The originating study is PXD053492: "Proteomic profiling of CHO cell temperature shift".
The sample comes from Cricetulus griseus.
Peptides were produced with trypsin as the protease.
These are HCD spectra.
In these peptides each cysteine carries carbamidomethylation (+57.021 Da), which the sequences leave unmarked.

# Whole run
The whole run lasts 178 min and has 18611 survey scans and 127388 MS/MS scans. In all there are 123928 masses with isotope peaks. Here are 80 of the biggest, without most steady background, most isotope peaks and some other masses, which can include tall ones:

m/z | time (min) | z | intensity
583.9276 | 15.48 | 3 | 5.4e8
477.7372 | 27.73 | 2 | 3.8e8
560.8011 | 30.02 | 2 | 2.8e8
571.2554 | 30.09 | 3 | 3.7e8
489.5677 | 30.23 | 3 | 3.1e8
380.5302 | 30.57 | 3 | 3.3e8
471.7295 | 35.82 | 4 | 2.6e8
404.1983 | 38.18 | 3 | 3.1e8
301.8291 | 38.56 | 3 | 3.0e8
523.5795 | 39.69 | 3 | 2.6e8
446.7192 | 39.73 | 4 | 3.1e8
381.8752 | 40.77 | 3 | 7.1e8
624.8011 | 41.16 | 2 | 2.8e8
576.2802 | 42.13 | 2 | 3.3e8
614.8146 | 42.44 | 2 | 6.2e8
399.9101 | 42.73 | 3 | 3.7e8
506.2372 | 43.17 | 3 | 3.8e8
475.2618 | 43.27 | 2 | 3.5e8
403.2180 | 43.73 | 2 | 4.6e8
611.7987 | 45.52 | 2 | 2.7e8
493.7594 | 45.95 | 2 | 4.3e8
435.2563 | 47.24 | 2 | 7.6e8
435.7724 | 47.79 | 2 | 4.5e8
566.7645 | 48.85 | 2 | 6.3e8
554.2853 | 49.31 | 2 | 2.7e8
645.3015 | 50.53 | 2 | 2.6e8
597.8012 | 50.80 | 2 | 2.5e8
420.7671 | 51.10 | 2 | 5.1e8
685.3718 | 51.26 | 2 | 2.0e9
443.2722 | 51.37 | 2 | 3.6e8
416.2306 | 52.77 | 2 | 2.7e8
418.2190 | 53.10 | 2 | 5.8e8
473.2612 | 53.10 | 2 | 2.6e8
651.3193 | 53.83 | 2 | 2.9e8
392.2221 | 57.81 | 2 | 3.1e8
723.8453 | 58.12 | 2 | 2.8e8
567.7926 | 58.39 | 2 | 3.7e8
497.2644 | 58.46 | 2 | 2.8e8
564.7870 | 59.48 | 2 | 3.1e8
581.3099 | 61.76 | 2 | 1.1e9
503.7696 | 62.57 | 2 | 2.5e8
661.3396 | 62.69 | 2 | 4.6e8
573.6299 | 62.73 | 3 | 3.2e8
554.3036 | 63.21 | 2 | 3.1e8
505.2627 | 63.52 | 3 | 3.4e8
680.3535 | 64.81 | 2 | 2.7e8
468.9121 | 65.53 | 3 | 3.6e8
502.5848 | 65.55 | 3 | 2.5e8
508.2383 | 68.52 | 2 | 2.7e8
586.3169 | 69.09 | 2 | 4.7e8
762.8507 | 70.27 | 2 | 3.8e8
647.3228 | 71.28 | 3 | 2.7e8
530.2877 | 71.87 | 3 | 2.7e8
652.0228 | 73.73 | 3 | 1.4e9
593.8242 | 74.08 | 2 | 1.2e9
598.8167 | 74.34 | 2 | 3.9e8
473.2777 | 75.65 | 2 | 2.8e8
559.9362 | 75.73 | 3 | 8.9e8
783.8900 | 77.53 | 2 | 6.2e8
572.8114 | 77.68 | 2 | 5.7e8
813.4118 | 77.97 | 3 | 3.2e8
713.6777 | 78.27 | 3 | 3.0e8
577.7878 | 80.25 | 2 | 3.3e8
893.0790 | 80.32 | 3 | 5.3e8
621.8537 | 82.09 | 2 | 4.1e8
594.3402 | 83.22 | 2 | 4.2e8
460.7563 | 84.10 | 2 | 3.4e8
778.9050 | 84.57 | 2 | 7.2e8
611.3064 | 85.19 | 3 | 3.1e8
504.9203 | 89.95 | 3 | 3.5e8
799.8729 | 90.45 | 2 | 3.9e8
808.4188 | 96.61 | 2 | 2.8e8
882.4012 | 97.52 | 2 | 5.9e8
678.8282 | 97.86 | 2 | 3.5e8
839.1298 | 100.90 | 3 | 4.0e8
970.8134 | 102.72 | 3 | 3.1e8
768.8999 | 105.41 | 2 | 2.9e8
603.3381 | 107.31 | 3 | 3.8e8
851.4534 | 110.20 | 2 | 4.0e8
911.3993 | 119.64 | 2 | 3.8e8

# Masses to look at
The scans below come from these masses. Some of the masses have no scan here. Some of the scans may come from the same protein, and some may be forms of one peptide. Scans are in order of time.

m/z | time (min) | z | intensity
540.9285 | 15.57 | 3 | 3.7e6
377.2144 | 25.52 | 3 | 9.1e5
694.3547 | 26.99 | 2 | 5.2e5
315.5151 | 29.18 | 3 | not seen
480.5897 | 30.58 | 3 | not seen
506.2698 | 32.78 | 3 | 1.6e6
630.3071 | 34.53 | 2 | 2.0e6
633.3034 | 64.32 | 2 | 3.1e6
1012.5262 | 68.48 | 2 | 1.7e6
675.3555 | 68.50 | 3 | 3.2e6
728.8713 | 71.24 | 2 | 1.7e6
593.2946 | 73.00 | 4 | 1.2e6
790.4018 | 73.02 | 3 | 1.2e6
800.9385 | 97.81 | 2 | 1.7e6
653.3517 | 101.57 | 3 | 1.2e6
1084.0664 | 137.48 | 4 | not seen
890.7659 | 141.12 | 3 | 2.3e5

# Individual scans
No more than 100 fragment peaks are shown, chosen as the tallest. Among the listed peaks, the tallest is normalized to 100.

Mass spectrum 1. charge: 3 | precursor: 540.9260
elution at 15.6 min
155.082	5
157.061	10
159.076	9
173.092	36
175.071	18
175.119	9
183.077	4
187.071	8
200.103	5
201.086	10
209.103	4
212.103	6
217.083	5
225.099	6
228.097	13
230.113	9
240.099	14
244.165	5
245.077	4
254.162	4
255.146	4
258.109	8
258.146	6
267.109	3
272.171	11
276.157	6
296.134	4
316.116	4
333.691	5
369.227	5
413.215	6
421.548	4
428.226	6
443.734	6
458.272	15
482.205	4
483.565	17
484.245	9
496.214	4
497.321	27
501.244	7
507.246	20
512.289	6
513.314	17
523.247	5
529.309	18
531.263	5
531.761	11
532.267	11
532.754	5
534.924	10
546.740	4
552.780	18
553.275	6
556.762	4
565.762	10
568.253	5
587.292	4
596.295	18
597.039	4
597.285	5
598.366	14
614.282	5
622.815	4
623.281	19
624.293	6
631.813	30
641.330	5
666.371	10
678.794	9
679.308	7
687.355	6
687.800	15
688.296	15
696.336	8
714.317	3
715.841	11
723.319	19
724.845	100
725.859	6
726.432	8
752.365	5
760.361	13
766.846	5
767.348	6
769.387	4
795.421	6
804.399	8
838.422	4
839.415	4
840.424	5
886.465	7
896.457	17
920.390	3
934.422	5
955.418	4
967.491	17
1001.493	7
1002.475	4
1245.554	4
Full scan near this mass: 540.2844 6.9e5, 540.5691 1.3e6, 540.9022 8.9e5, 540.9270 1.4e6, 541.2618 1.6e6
Assigned peaks:
y1 +R: 175.12
y2 +P: 272.17
y4 +SV: 458.27
y5 +A: 529.31
y6 +H: 666.37
y6++: 333.69
y7 +E: 795.42
y8 +T: 896.46
y9 +A: 967.49
y9++: 484.25
y10++ +H: 552.78
y11++ +S: 596.30
y12++ +A: 631.81
y13++ +E: 696.34
y14++ +G: 724.85
y14+++: 483.57
y15++ +A: 760.36
y15+++: 507.25
b2 +TA: 173.09
b3 +G: 230.11
b10: 955.42
b11++ +H: 546.74
y2-H2O: 254.16
y2-NH3: 255.15
y5-NH3: 512.29
y11-H2O++: 587.29
y12-H2O++: 622.82
y14-H2O++: 715.84
b2-H2O: 155.08
b3-H2O: 212.10
precursor-H2O+++: 534.92
internal-AS: 159.08
internal-EA-H2O: 183.08
internal-GE: 187.07
internal-EA: 201.09
internal-HA: 209.10
internal-SH: 225.10
internal-AGE-H2O: 240.10
internal-AGE: 258.11
internal-ASV: 258.15
internal-EH: 267.11
internal-ASH: 296.13
First choice: TAGEASHATEHASVPR, 0.99

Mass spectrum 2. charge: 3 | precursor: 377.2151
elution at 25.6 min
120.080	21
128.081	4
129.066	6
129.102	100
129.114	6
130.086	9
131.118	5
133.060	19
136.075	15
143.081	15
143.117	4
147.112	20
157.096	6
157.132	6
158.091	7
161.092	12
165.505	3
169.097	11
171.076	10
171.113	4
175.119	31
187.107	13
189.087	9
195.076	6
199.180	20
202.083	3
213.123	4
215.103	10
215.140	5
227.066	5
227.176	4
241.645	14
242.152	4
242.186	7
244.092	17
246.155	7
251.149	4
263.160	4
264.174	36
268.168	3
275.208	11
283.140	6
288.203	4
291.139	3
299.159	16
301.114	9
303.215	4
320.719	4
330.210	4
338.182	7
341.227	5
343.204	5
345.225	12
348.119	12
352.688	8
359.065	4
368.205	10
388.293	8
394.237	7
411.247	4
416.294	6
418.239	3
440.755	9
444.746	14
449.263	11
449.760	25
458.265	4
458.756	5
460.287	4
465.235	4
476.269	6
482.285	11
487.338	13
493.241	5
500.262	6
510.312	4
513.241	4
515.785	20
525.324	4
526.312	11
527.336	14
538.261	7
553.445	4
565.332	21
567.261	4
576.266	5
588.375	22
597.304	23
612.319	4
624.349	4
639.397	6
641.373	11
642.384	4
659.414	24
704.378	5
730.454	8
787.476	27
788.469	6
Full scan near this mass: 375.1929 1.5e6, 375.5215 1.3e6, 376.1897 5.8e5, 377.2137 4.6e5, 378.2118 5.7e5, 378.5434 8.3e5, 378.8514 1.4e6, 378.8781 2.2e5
Assigned peaks:
y1 +K: 147.11
y2 +R: 303.22
y3 +L: 416.29
y4 +A: 487.34
y5 +T: 588.38
y6 +A: 659.41
y6++: 330.21
y7 +A: 730.45
y8 +G: 787.48
y8++: 394.24
y9++ +Q: 458.27
y10++ +D: 515.79
b2 +VD: 215.10
y1-H2O: 129.10
y1-NH3: 130.09
y6-NH3: 642.38
y9-H2O++: 449.26
y9-NH3++: 449.76
a2: 187.11
internal-DQG: 301.11
internal-ALR: 341.23
R immonium: 129.11
First choice: VDQGAATALRK, 0.99

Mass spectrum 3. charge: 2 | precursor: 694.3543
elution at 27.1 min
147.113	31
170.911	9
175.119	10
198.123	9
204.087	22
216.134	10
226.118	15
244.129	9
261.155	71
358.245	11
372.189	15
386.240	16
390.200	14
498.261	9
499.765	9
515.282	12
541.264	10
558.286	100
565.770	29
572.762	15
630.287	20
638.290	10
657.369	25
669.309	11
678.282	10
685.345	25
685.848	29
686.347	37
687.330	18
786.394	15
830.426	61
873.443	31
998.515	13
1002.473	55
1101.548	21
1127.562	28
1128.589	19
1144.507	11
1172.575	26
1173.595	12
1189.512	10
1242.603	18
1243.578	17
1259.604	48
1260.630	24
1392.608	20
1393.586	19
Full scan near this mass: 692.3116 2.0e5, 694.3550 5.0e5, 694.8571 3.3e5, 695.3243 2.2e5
Assigned peaks:
y1 +K: 147.11
y2 +N: 261.16
y3 +E: 390.20
y5 +PA: 558.29
y6 +E: 687.33
y7 +V: 786.39
y8 +S: 873.44
y9 +E: 1002.47
y10 +V: 1101.55
y11 +A: 1172.58
y12 +S: 1259.60
b2 +KS: 216.13
b4 +AV: 386.24
b5 +E: 515.28
b8 +SVE: 830.43
b10 +PA: 998.52
b10++: 499.77
b11 +E: 1127.56
y2-NH3: 244.13
y3-H2O: 372.19
y5-NH3: 541.26
y6-H2O: 669.31
y12-NH3: 1242.60
b2-H2O: 198.12
b5-NH3: 498.26
a4: 358.25
precursor-H2O++: 685.35
precursor-NH3++: 685.85
precursor-NH3++ 13C: 686.35
First choice: KSAVESVEPAENK, 0.99

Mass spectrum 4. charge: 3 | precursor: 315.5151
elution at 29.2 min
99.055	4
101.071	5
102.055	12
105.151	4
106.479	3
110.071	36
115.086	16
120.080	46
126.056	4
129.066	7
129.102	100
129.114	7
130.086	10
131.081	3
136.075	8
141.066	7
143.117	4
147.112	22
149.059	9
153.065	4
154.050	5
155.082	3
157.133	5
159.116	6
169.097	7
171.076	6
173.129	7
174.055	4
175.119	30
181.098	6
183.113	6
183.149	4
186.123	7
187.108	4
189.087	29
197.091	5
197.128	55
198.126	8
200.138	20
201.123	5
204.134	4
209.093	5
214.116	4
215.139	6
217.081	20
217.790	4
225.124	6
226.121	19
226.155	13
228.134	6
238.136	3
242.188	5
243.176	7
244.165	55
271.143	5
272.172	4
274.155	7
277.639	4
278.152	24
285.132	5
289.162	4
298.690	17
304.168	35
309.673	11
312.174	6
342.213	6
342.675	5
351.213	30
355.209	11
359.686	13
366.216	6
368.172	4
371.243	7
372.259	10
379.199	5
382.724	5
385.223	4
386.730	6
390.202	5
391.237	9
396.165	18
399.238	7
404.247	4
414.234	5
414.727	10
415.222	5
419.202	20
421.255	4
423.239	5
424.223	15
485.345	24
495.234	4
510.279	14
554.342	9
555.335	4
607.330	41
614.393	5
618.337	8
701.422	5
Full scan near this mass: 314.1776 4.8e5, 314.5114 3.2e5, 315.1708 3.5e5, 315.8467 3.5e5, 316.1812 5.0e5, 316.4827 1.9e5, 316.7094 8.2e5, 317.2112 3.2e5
Assigned peaks:
y1 +R: 175.12
y3 +PM(+15.99): 419.20
y4++ +K: 274.16
y5 +A: 618.34
y5++: 309.67
y6++ +L: 366.22
y7++ +N: 423.24
b2 +VN: 214.12
y2-NH3++: 153.07
y3-CH4SO: 355.21
y5-CH4SO: 554.34
y7-CH4SO++: 391.24
y7-NH3++: 414.73
b2-NH3: 197.09
a2: 186.12
R immonium: 129.11
First choice: VNLAKPM(+15.99)R, 0.90

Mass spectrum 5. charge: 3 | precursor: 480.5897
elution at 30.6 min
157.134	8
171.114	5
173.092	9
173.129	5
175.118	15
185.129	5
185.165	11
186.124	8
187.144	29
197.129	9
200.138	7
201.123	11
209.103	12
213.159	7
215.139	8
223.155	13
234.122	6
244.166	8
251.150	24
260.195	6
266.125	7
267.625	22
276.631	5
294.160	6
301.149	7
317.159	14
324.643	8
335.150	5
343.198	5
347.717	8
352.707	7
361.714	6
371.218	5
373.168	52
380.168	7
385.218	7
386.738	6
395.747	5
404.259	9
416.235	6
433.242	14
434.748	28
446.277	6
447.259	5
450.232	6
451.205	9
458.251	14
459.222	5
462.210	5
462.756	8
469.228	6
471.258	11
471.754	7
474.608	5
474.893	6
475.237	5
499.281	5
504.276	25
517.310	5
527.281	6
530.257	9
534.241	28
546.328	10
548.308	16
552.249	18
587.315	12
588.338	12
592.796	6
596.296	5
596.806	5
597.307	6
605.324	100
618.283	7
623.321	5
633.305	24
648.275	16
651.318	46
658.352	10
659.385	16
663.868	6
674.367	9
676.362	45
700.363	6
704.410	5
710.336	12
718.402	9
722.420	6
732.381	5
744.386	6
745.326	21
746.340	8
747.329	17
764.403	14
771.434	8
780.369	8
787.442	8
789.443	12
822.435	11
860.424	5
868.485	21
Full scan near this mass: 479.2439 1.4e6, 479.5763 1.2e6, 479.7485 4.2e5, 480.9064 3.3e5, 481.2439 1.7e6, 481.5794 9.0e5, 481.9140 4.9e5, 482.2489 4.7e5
Assigned peaks:
y4: 447.26
y5 +T: 548.31
y6 +G: 605.32
y7 +A: 676.36
y8 +L: 789.44
b2 +HQ: 266.13
b3 +N: 380.17
b4 +A: 451.21
b5 +T: 552.25
b5++: 276.63
b6 +V: 651.32
b7 +L: 764.40
y3-NH3: 343.20
y6-H2O: 587.32
y6-H2O++: 294.16
y7-H2O: 658.35
y8-H2O: 771.43
b5-H2O: 534.24
b5-H2O++: 267.63
b6-H2O: 633.31
b6-H2O++: 317.16
First choice: HQNATVLAGTSNVK, 0.99
Further peaks fit a co-eluting peptide: TAQAAAALSR (2+), giving b2 173.09, y1 175.12, b3 301.15, y5 517.31, y7 659.39, y8 787.44

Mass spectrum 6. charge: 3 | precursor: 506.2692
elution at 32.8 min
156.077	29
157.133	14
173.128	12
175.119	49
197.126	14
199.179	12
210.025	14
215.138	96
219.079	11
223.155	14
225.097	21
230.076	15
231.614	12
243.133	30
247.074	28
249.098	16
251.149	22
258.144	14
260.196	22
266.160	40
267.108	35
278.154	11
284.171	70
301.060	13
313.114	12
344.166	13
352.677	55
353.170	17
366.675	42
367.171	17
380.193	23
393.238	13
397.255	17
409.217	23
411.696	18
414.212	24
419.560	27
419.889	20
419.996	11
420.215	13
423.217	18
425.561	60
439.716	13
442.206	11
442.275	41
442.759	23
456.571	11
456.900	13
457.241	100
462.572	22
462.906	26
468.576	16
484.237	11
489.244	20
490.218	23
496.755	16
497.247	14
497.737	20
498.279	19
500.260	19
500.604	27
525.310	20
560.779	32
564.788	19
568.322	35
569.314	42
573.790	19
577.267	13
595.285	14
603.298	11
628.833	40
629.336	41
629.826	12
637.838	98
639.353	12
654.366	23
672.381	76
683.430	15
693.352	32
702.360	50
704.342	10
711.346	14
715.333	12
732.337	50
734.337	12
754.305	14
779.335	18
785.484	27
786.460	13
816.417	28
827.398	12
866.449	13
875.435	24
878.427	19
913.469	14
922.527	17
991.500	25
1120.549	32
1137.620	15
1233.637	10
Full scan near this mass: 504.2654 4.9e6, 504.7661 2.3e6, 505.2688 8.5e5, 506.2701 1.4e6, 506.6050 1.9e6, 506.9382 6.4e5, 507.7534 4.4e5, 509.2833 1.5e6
Assigned peaks:
y2 +HK: 284.17
y3 +I: 397.26
y4 +Q: 525.31
y5 +F: 672.38
y6++ +L: 393.24
y7 +H: 922.53
y9 +SQ: 1137.62
y9++: 569.31
y10++ +H: 637.84
y10+++: 425.56
y11++ +E: 702.36
y11+++: 468.58
b2 +IE: 243.13
b3 +H: 380.19
b5 +SQ: 595.29
b6 +H: 732.34
b6++: 366.68
b7++ +L: 423.22
b8++ +F: 496.76
b9 +Q: 1120.55
b9++: 560.78
b10 +I: 1233.64
y2-H2O: 266.16
y10-H2O++: 628.83
y10-NH3++: 629.34
y11-H2O++: 693.35
b5-H2O: 577.27
b7-H2O++: 414.21
a2: 215.14
a6: 704.34
precursor-H2O+++: 500.26
precursor-NH3+++: 500.60
internal-HSQH: 490.22
First choice: IEHSQHLFQIHK, 0.99

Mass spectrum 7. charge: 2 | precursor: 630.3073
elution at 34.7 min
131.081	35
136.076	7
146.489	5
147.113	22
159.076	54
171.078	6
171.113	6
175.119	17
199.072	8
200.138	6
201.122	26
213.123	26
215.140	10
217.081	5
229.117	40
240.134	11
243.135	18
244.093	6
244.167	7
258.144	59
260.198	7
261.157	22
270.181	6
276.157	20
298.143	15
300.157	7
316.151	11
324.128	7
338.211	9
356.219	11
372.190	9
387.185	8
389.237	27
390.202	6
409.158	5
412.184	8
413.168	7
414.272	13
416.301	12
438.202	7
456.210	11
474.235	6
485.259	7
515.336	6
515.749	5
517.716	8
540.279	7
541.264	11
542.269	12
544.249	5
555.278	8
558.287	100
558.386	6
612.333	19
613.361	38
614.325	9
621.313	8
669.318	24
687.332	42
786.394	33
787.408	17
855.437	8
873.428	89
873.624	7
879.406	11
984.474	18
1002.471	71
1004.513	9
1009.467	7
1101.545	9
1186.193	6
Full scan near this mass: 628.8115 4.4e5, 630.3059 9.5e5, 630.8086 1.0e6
Against scan 3, this peptide measures about 128.09 Da lighter. The peaks in common include scan 3's y2, y3, y5, y6, y7, y8, y9 and y10. Moved by the same mass: scan 3's b4 to 258.14 (b3 here), b5 to 387.19 (b4 here).
Assigned peaks:
y1 +K: 147.11
y2 +N: 261.16
y3 +E: 390.20
y5 +PA: 558.29
y6 +E: 687.33
y7 +V: 786.39
y8 +S: 873.43
y9 +E: 1002.47
y10 +V: 1101.55
b2 +SA: 159.08
b3 +V: 258.14
b4 +E: 387.19
y3-H2O: 372.19
y5-H2O: 540.28
y5-NH3: 541.26
y6-H2O: 669.32
y8-H2O: 855.44
y9-H2O: 984.47
y10-H2O++: 542.27
b3-H2O: 240.13
b5-H2O: 456.21
b6-H2O: 555.28
a2: 131.08
precursor-H2O++: 621.31
internal-AV: 171.11
internal-ES-H2O: 199.07
internal-VE-CO: 201.12
internal-ES: 217.08
internal-VE: 229.12
internal-EN: 244.09
internal-AVE: 300.16
internal-VES: 316.15
internal-PAEN: 412.18
First choice: SAVESVEPAENK, 0.99

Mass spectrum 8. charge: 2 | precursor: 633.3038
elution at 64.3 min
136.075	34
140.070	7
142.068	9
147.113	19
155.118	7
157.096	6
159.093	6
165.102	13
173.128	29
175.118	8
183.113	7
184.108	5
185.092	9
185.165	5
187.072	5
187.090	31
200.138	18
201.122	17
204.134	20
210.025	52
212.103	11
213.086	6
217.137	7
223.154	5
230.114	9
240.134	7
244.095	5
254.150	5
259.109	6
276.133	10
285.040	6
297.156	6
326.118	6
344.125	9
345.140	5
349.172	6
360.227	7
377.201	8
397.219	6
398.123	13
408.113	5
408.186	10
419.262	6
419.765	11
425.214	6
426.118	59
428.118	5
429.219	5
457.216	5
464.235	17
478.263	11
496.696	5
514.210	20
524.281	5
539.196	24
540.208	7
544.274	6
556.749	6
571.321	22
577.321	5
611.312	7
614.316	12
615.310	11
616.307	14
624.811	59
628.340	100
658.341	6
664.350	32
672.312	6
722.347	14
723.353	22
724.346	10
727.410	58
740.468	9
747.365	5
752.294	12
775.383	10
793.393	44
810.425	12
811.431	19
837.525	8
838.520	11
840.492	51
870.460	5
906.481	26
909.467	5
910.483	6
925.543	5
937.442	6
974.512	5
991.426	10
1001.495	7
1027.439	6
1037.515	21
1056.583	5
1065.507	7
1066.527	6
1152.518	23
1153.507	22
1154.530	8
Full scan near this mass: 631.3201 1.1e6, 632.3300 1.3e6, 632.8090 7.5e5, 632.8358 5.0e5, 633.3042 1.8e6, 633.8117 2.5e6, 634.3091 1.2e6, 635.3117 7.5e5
Assigned peaks:
y1 +K: 147.11
y3 +TE: 377.20
y4 +S: 464.24
y5 +L: 577.32
y6 +S: 664.35
y7 +E: 793.39
y8 +L: 906.48
b2 +(-17.03)-QT: 213.09
y7-H2O: 775.38
a2: 185.09
First choice: (-17.03)-QTM(+15.99)LESLSTEK, 0.90

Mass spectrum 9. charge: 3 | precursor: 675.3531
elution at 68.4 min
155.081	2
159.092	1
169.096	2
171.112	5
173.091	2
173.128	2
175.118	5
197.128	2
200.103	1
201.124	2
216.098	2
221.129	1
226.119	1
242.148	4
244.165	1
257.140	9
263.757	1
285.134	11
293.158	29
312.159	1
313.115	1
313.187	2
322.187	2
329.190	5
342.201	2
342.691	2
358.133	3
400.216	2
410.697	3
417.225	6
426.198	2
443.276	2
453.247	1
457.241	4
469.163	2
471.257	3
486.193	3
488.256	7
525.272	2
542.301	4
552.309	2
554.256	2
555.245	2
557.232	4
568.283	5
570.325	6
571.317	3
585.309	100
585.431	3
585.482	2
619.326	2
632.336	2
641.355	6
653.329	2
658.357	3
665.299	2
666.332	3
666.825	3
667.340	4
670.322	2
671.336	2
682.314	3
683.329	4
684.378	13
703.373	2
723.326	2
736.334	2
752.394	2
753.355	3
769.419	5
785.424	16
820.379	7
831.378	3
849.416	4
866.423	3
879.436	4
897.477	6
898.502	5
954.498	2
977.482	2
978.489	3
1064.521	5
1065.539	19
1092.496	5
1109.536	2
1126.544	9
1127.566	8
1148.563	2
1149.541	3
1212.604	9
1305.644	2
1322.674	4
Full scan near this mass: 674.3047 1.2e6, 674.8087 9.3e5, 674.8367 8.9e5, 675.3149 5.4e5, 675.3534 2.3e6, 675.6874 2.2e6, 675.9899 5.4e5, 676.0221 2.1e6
Assigned peaks:
y1 +R: 175.12
y5: 488.26
y6 +P: 585.31
y6++: 293.16
y7 +V: 684.38
y7++: 342.69
y8 +T: 785.42
y9 +L: 898.50
b2 +VA: 171.11
b3 +A: 242.15
b5 +SQ: 457.24
b6 +L: 570.33
b7 +A: 641.36
b8 +Q: 769.42
b9 +Q: 897.48
b10 +G: 954.50
b12 +GD: 1126.54
y6-NH3: 568.28
b6-H2O: 552.31
b8-NH3: 752.39
b14-H2O: 1322.67
internal-PA: 169.10
internal-TV-CO: 173.13
internal-VP: 197.13
internal-AQ: 200.10
internal-TV: 201.12
internal-SQ: 216.10
internal-PAG: 226.12
internal-QLA: 313.19
internal-QGGD: 358.13
internal-ASQL: 400.22
First choice: VAASQLAQQGGDLTVPAGGQR, 0.99

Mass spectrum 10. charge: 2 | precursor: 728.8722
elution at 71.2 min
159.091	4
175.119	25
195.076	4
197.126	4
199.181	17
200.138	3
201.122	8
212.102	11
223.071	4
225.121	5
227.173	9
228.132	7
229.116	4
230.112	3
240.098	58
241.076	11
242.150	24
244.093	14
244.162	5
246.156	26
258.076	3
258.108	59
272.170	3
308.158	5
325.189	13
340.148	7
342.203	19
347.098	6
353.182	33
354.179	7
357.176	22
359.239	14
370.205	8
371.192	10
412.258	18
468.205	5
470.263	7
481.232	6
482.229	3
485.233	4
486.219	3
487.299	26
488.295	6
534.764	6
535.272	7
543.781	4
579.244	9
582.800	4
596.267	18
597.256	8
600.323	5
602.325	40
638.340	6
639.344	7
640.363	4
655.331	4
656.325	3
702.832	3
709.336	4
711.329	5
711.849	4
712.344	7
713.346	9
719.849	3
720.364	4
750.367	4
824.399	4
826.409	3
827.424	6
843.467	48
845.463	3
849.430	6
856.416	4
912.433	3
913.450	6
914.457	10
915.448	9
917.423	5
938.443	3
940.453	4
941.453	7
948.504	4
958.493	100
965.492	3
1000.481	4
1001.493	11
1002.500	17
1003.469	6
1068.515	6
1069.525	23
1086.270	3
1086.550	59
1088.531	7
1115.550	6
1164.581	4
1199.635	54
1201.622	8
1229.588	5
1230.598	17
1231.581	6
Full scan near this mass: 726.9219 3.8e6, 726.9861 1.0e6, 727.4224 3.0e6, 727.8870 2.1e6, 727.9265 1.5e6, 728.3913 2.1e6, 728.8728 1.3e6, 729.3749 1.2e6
Assigned peaks:
y1 +R: 175.12
y2 +A: 246.16
y3 +I: 359.24
y4 +Q: 487.30
y5 +D: 602.33
y7 +LQ: 843.47
y8 +D: 958.49
y9 +Q: 1086.55
y9++: 543.78
y10 +L: 1199.64
y10++: 600.32
b2 +EQ: 258.11
b3 +L: 371.19
y9-NH3: 1069.53
y9-NH3++: 535.27
b2-H2O: 240.10
b3-H2O: 353.18
b4-NH3: 482.23
b5-H2O: 596.27
b5-NH3: 597.26
a2: 230.11
precursor-NH3++: 720.36
internal-DL-CO: 201.12
internal-DL: 229.12
internal-QL: 242.15
internal-QD: 244.09
internal-LQD: 357.18
internal-QLQ: 370.21
internal-LQDL: 470.26
internal-QLQD: 485.23
First choice: EQLQDLQDQIAR, 0.99

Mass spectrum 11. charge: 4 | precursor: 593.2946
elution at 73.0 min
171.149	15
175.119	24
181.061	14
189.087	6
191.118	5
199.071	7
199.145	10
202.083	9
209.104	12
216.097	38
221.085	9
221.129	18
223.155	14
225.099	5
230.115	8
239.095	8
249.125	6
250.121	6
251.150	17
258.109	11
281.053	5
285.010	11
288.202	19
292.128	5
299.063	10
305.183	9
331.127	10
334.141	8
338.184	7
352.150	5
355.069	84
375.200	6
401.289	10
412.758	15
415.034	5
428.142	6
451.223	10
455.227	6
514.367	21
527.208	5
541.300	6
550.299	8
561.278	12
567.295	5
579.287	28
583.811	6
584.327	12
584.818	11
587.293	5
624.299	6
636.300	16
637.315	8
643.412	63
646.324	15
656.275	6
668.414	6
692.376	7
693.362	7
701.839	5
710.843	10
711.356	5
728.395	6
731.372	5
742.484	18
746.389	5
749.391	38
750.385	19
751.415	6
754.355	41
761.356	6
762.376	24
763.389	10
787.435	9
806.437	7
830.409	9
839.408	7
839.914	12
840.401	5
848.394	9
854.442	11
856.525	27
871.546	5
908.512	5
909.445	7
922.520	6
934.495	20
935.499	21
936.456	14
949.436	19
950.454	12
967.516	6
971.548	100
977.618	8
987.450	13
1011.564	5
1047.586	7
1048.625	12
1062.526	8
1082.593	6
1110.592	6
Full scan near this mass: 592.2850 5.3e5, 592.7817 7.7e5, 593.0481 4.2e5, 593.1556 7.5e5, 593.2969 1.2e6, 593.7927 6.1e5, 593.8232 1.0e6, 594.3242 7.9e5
Assigned peaks:
y3 +GTK: 305.18
y6 +GFD: 624.30
y7 +H: 761.36
y8 +S: 848.39
y9 +T: 949.44
y10 +I: 1062.53
y12++ +TQ: 646.32
y13++ +E: 710.84
y14++ +S: 754.36
y16++ +GL: 839.41
b2 +HS: 225.10
b3 +L: 338.18
b6 +PSG: 579.29
b7 +L: 692.38
b8 +G: 749.39
b8++: 375.20
y12-H2O++: 637.32
y13-H2O++: 701.84
y16-H2O++: 830.41
b6-H2O: 561.28
b8-H2O: 731.37
y16++ 13C: 839.91
First choice: HSLPSGLGLSETQITSHGFDGTK selected as M+1, 0.99

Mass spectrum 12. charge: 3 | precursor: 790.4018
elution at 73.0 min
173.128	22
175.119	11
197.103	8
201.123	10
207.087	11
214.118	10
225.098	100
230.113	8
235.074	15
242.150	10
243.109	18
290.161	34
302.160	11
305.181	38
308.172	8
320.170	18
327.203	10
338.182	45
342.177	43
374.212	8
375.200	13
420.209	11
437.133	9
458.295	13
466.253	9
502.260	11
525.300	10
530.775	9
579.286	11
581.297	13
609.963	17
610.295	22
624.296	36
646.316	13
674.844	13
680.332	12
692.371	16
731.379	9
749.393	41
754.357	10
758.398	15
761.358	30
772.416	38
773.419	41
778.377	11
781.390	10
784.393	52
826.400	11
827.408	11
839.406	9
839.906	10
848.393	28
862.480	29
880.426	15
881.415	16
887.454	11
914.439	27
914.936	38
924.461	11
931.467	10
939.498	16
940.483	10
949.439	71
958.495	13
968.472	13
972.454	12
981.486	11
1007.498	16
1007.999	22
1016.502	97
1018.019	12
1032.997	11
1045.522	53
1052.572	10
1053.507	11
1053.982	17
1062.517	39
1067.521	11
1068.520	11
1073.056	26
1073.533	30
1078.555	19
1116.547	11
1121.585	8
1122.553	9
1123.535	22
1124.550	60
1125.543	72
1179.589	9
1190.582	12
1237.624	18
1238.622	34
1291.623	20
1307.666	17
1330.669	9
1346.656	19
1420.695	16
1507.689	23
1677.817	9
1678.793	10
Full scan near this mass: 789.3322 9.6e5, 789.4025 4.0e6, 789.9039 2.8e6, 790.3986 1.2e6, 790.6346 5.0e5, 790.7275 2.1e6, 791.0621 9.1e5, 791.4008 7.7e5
Assigned peaks:
y3 +GTK: 305.18
y4 +D: 420.21
y6 +GF: 624.30
y7 +H: 761.36
y8 +S: 848.39
y9 +T: 949.44
y10 +I: 1062.52
y11 +Q: 1190.58
y12 +T: 1291.62
y12++: 646.32
y14 +SE: 1507.69
y14++: 754.36
y16 +GL: 1677.82
y16++: 839.41
y18++ +GL: 924.46
y20++ +PS: 1016.50
y21++ +L: 1073.06
y22++ +S: 1116.55
b2 +HS: 225.10
b3 +L: 338.18
b6 +PSG: 579.29
b7 +L: 692.37
b8 +G: 749.39
b8++: 375.20
b9 +L: 862.48
b11 +SE: 1078.56
b12 +T: 1179.59
b13 +Q: 1307.67
b20++: 1033.00
y20-H2O++: 1007.50
y20-NH3++: 1008.00
b2-H2O: 207.09
b3-H2O: 320.17
b8-H2O: 731.38
b10-H2O++: 466.25
b11-H2O++: 530.78
b12-H2O++: 581.30
a2: 197.10
precursor-H2O+++: 784.39
internal-SL-CO: 173.13
internal-SL: 201.12
internal-TQ: 230.11
internal-QI: 242.15
internal-PSGLGL: 525.30
y16++ 13C: 839.91
First choice: HSLPSGLGLSETQITSHGFDGTK, 0.90

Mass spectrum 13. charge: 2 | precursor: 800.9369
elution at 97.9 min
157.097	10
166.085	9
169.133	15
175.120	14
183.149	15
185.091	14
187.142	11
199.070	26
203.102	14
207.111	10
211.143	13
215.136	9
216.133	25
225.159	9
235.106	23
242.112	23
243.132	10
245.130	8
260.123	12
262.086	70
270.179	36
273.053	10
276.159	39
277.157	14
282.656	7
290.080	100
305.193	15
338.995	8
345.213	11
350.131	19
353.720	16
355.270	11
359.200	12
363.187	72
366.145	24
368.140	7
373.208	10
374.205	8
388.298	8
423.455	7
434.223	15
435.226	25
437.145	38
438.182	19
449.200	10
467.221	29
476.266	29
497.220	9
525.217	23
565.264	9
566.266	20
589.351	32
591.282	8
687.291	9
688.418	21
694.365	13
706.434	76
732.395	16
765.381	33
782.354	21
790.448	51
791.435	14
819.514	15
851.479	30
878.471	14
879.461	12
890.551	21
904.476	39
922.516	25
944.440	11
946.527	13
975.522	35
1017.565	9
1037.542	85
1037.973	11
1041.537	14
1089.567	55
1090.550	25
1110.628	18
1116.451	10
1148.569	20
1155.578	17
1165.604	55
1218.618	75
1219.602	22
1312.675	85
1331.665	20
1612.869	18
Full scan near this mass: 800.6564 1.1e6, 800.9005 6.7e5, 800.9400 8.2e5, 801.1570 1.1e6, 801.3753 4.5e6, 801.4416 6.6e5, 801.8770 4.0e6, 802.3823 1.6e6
Assigned peaks:
y1 +R: 175.12
y3 +YE: 467.22
y6 +PLI: 790.45
y7 +N: 904.48
y8 +A: 975.52
y9 +N: 1089.57
y10 +E: 1218.62
b2 +VG: 157.10
b3 +L: 270.18
First choice: VGLLENANPLIYER, 0.99
Further peaks fit a co-eluting peptide: CEFQDAYVLLSEK (2+), giving b2 290.08, y3 363.19, b3 437.15, y5 589.35, y6 688.42, y7 851.48, y8 922.52, y9 1037.54, y10 1165.60, y11 1312.68

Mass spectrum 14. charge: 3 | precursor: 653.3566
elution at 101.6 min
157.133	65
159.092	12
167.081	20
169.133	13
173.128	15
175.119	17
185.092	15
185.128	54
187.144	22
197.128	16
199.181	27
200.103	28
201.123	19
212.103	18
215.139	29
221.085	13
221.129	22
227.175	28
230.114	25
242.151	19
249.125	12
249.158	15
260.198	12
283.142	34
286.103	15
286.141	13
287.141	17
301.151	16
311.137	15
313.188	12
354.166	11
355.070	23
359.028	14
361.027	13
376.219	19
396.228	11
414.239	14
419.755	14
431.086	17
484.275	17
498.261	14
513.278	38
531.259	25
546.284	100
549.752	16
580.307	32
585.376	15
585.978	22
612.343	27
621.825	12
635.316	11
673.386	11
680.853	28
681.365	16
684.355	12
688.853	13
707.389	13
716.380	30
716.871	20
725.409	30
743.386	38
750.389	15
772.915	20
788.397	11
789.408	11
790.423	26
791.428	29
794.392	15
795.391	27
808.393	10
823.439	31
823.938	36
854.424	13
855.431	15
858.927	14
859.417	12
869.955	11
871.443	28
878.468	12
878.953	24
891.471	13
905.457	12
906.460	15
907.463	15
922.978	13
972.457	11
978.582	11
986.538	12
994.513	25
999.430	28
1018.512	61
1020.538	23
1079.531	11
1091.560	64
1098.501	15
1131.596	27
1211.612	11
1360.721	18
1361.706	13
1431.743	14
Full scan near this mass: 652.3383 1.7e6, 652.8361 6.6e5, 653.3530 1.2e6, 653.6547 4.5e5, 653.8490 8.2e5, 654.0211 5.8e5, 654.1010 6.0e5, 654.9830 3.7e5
Assigned peaks:
y3 +TQK: 376.22
y4 +H: 513.28
y5 +V: 612.34
y6 +M: 743.39
y7 +Q: 871.44
y8 +F: 1018.51
y9 +L: 1131.60
y11++ +TQ: 680.85
y12 +A: 1431.74
y12++: 716.38
y13++ +L: 772.92
y14++ +T: 823.44
y16++ +AQ: 922.98
b2 +LA: 185.13
b3 +Q: 313.19
b4 +T: 414.24
y7-NH3: 854.42
y10-NH3++: 621.83
y15-H2O++: 878.47
y15-NH3++: 878.95
b4-H2O: 396.23
a2: 157.13
internal-AQT: 301.15
y14++ 13C: 823.94
First choice: LAQTLATQLFQMVHTQK, 0.99

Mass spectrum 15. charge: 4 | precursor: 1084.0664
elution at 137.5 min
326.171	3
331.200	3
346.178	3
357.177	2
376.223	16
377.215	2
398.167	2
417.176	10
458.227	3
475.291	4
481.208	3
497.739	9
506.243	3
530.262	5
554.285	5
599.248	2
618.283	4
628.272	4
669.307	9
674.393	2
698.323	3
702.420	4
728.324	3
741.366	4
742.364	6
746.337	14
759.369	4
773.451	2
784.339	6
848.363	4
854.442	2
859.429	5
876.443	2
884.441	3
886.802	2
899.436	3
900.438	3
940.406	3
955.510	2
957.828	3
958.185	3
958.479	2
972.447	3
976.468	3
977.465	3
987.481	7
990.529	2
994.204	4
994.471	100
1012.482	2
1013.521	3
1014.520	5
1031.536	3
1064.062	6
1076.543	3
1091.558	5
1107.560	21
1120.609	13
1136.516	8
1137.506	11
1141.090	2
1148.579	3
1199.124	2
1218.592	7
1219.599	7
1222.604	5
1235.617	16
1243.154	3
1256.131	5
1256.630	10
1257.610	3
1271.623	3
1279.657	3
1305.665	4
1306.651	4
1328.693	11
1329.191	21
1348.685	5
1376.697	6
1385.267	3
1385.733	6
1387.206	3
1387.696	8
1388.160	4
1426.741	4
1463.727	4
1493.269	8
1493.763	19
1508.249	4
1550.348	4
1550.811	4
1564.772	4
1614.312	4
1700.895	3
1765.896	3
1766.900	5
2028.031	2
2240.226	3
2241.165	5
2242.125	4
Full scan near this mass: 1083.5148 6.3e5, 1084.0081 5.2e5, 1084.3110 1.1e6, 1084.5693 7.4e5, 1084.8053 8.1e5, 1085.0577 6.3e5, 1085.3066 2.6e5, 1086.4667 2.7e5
Assigned peaks:
y4: 506.24
y5 +Y: 669.31
y6 +D: 784.34
y8 +PL: 994.47
y8++: 497.74
y9 +I: 1107.56
y9++: 554.29
y10 +Q: 1235.62
y11 +I: 1348.69
y12 +D: 1463.73
y13 +T: 1564.77
b3 +VLY: 376.22
b4 +V: 475.29
b7 +GGL: 702.42
b8 +A: 773.45
b10 +EE: 1031.54
b16: 1700.90
b19++ +HAA: 990.53
b20++ +F: 1064.06
b21 +I: 2240.23
b21++: 1120.61
b25++: 1328.69
b28++ +ITD: 1493.27
y8-H2O: 976.47
y8-NH3: 977.47
y10-NH3: 1218.59
b10-H2O: 1013.52
b26-NH3++: 1376.70
b27-H2O++: 1426.74
internal-PLD: 326.17
internal-DIQ: 357.18
internal-PFGD: 417.18
internal-VDDK: 458.23
internal-PFGDI: 530.26
y10-NH3 13C: 1219.60
b25++ 13C: 1329.19
b28++ 13C: 1493.76
First choice: VLYVGGLAEEVDDKVLHAAFIPFGDITDIQIPLDYETEK, 0.90

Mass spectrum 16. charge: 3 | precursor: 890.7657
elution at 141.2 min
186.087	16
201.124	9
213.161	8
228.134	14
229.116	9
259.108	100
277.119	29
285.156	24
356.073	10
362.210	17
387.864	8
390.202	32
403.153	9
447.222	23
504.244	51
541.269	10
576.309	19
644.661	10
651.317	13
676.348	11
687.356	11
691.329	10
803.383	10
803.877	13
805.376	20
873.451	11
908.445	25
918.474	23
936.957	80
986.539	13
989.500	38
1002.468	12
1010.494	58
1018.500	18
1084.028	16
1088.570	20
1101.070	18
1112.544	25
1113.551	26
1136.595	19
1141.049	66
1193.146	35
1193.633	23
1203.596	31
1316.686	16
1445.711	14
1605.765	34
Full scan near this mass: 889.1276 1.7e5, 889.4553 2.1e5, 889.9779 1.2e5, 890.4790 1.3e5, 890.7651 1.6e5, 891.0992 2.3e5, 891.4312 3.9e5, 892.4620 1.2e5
Assigned peaks:
y5: 576.31
y6 +D: 691.33
y7 +N: 805.38
y8 +L: 918.47
y9 +A: 989.50
y10 +V: 1088.57
y11 +D: 1203.60
y12 +I: 1316.69
y13 +E: 1445.71
y14 +C: 1605.77
y14++: 803.38
y16++ +PI: 908.45
y17++ +G: 936.96
y18++ +F: 1010.49
y19++ +F: 1084.03
y20++ +G: 1112.54
y21++ +G: 1141.05
b2 +(+42.01)-SF: 277.12
b3 +L: 390.20
b4 +G: 447.22
b5 +G: 504.24
b6 +F: 651.32
b2-H2O: 259.11
a3: 362.21
internal-ID-CO: 201.12
internal-LN: 228.13
internal-ID: 229.12
First choice: (+42.01)-SFLGGFFGPICEIDVALNDGESRK, 0.99

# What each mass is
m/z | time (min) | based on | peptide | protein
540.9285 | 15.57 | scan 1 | TAGEASHATEHASVPR | Golga5
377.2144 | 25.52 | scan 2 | VDQGAATALRK | Golga5
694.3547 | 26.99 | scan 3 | KSAVESVEPAENK | Signal recognition particle 14 kDa protein (G3HHU4)
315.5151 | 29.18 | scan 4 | VNLAKPM(+15.99)R | Ppie
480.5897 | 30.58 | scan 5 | HQNATVLAGTSNVK | Golga5
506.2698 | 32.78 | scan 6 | IEHSQHLFQIHK | Arfip1
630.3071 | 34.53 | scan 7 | SAVESVEPAENK | Signal recognition particle 14 kDa protein (G3HHU4)
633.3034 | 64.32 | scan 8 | (-17.03)-QTM(+15.99)LESLSTEK | Golga5
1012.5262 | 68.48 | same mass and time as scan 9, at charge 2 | VAASQLAQQGGDLTVPAGGQR | Arfip1
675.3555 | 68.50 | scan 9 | VAASQLAQQGGDLTVPAGGQR | Arfip1
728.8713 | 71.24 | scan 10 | EQLQDLQDQIAR | Golga5
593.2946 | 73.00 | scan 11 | HSLPSGLGLSETQITSHGFDGTK selected as M+1 | Arfip1
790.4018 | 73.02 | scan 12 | HSLPSGLGLSETQITSHGFDGTK | Arfip1
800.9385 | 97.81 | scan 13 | VGLLENANPLIYER | Ciao2b
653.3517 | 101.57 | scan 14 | LAQTLATQLFQMVHTQK | Arfip1
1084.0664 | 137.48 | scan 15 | VLYVGGLAEEVDDKVLHAAFIPFGDITDIQIPLDYETEK | Ppie
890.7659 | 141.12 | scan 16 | (+42.01)-SFLGGFFGPICEIDVALNDGESRK | Vps26a

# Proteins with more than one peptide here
- Scans 1, 2, 5, 8 and 10: 5 peptides of Golgin subfamily A member 5 (Golga5, G3I1H4). These scans cover residues 18-28, 72-85, 90-105, 514-525 and 604-614 of its 733 residues.
- Scans 3 and 7: 2 peptides of Signal recognition particle 14 kDa protein (I79_010204, G3HHU4). These scans cover residues 43-55 of its 121 residues.
- Scans 4 and 15: 2 peptides of Peptidyl-prolyl cis-trans isomerase E (Ppie, G3HN81). These scans cover residues 7-45 and 79-86 of its 301 residues.
- Scans 6, 9, 11, 12 and 14: 4 peptides of Arfaptin-1 isoform X1 (Arfip1, A0A9J7F6V8). These scans cover residues 35-57, 83-103, 178-194 and 290-301 of its 382 residues.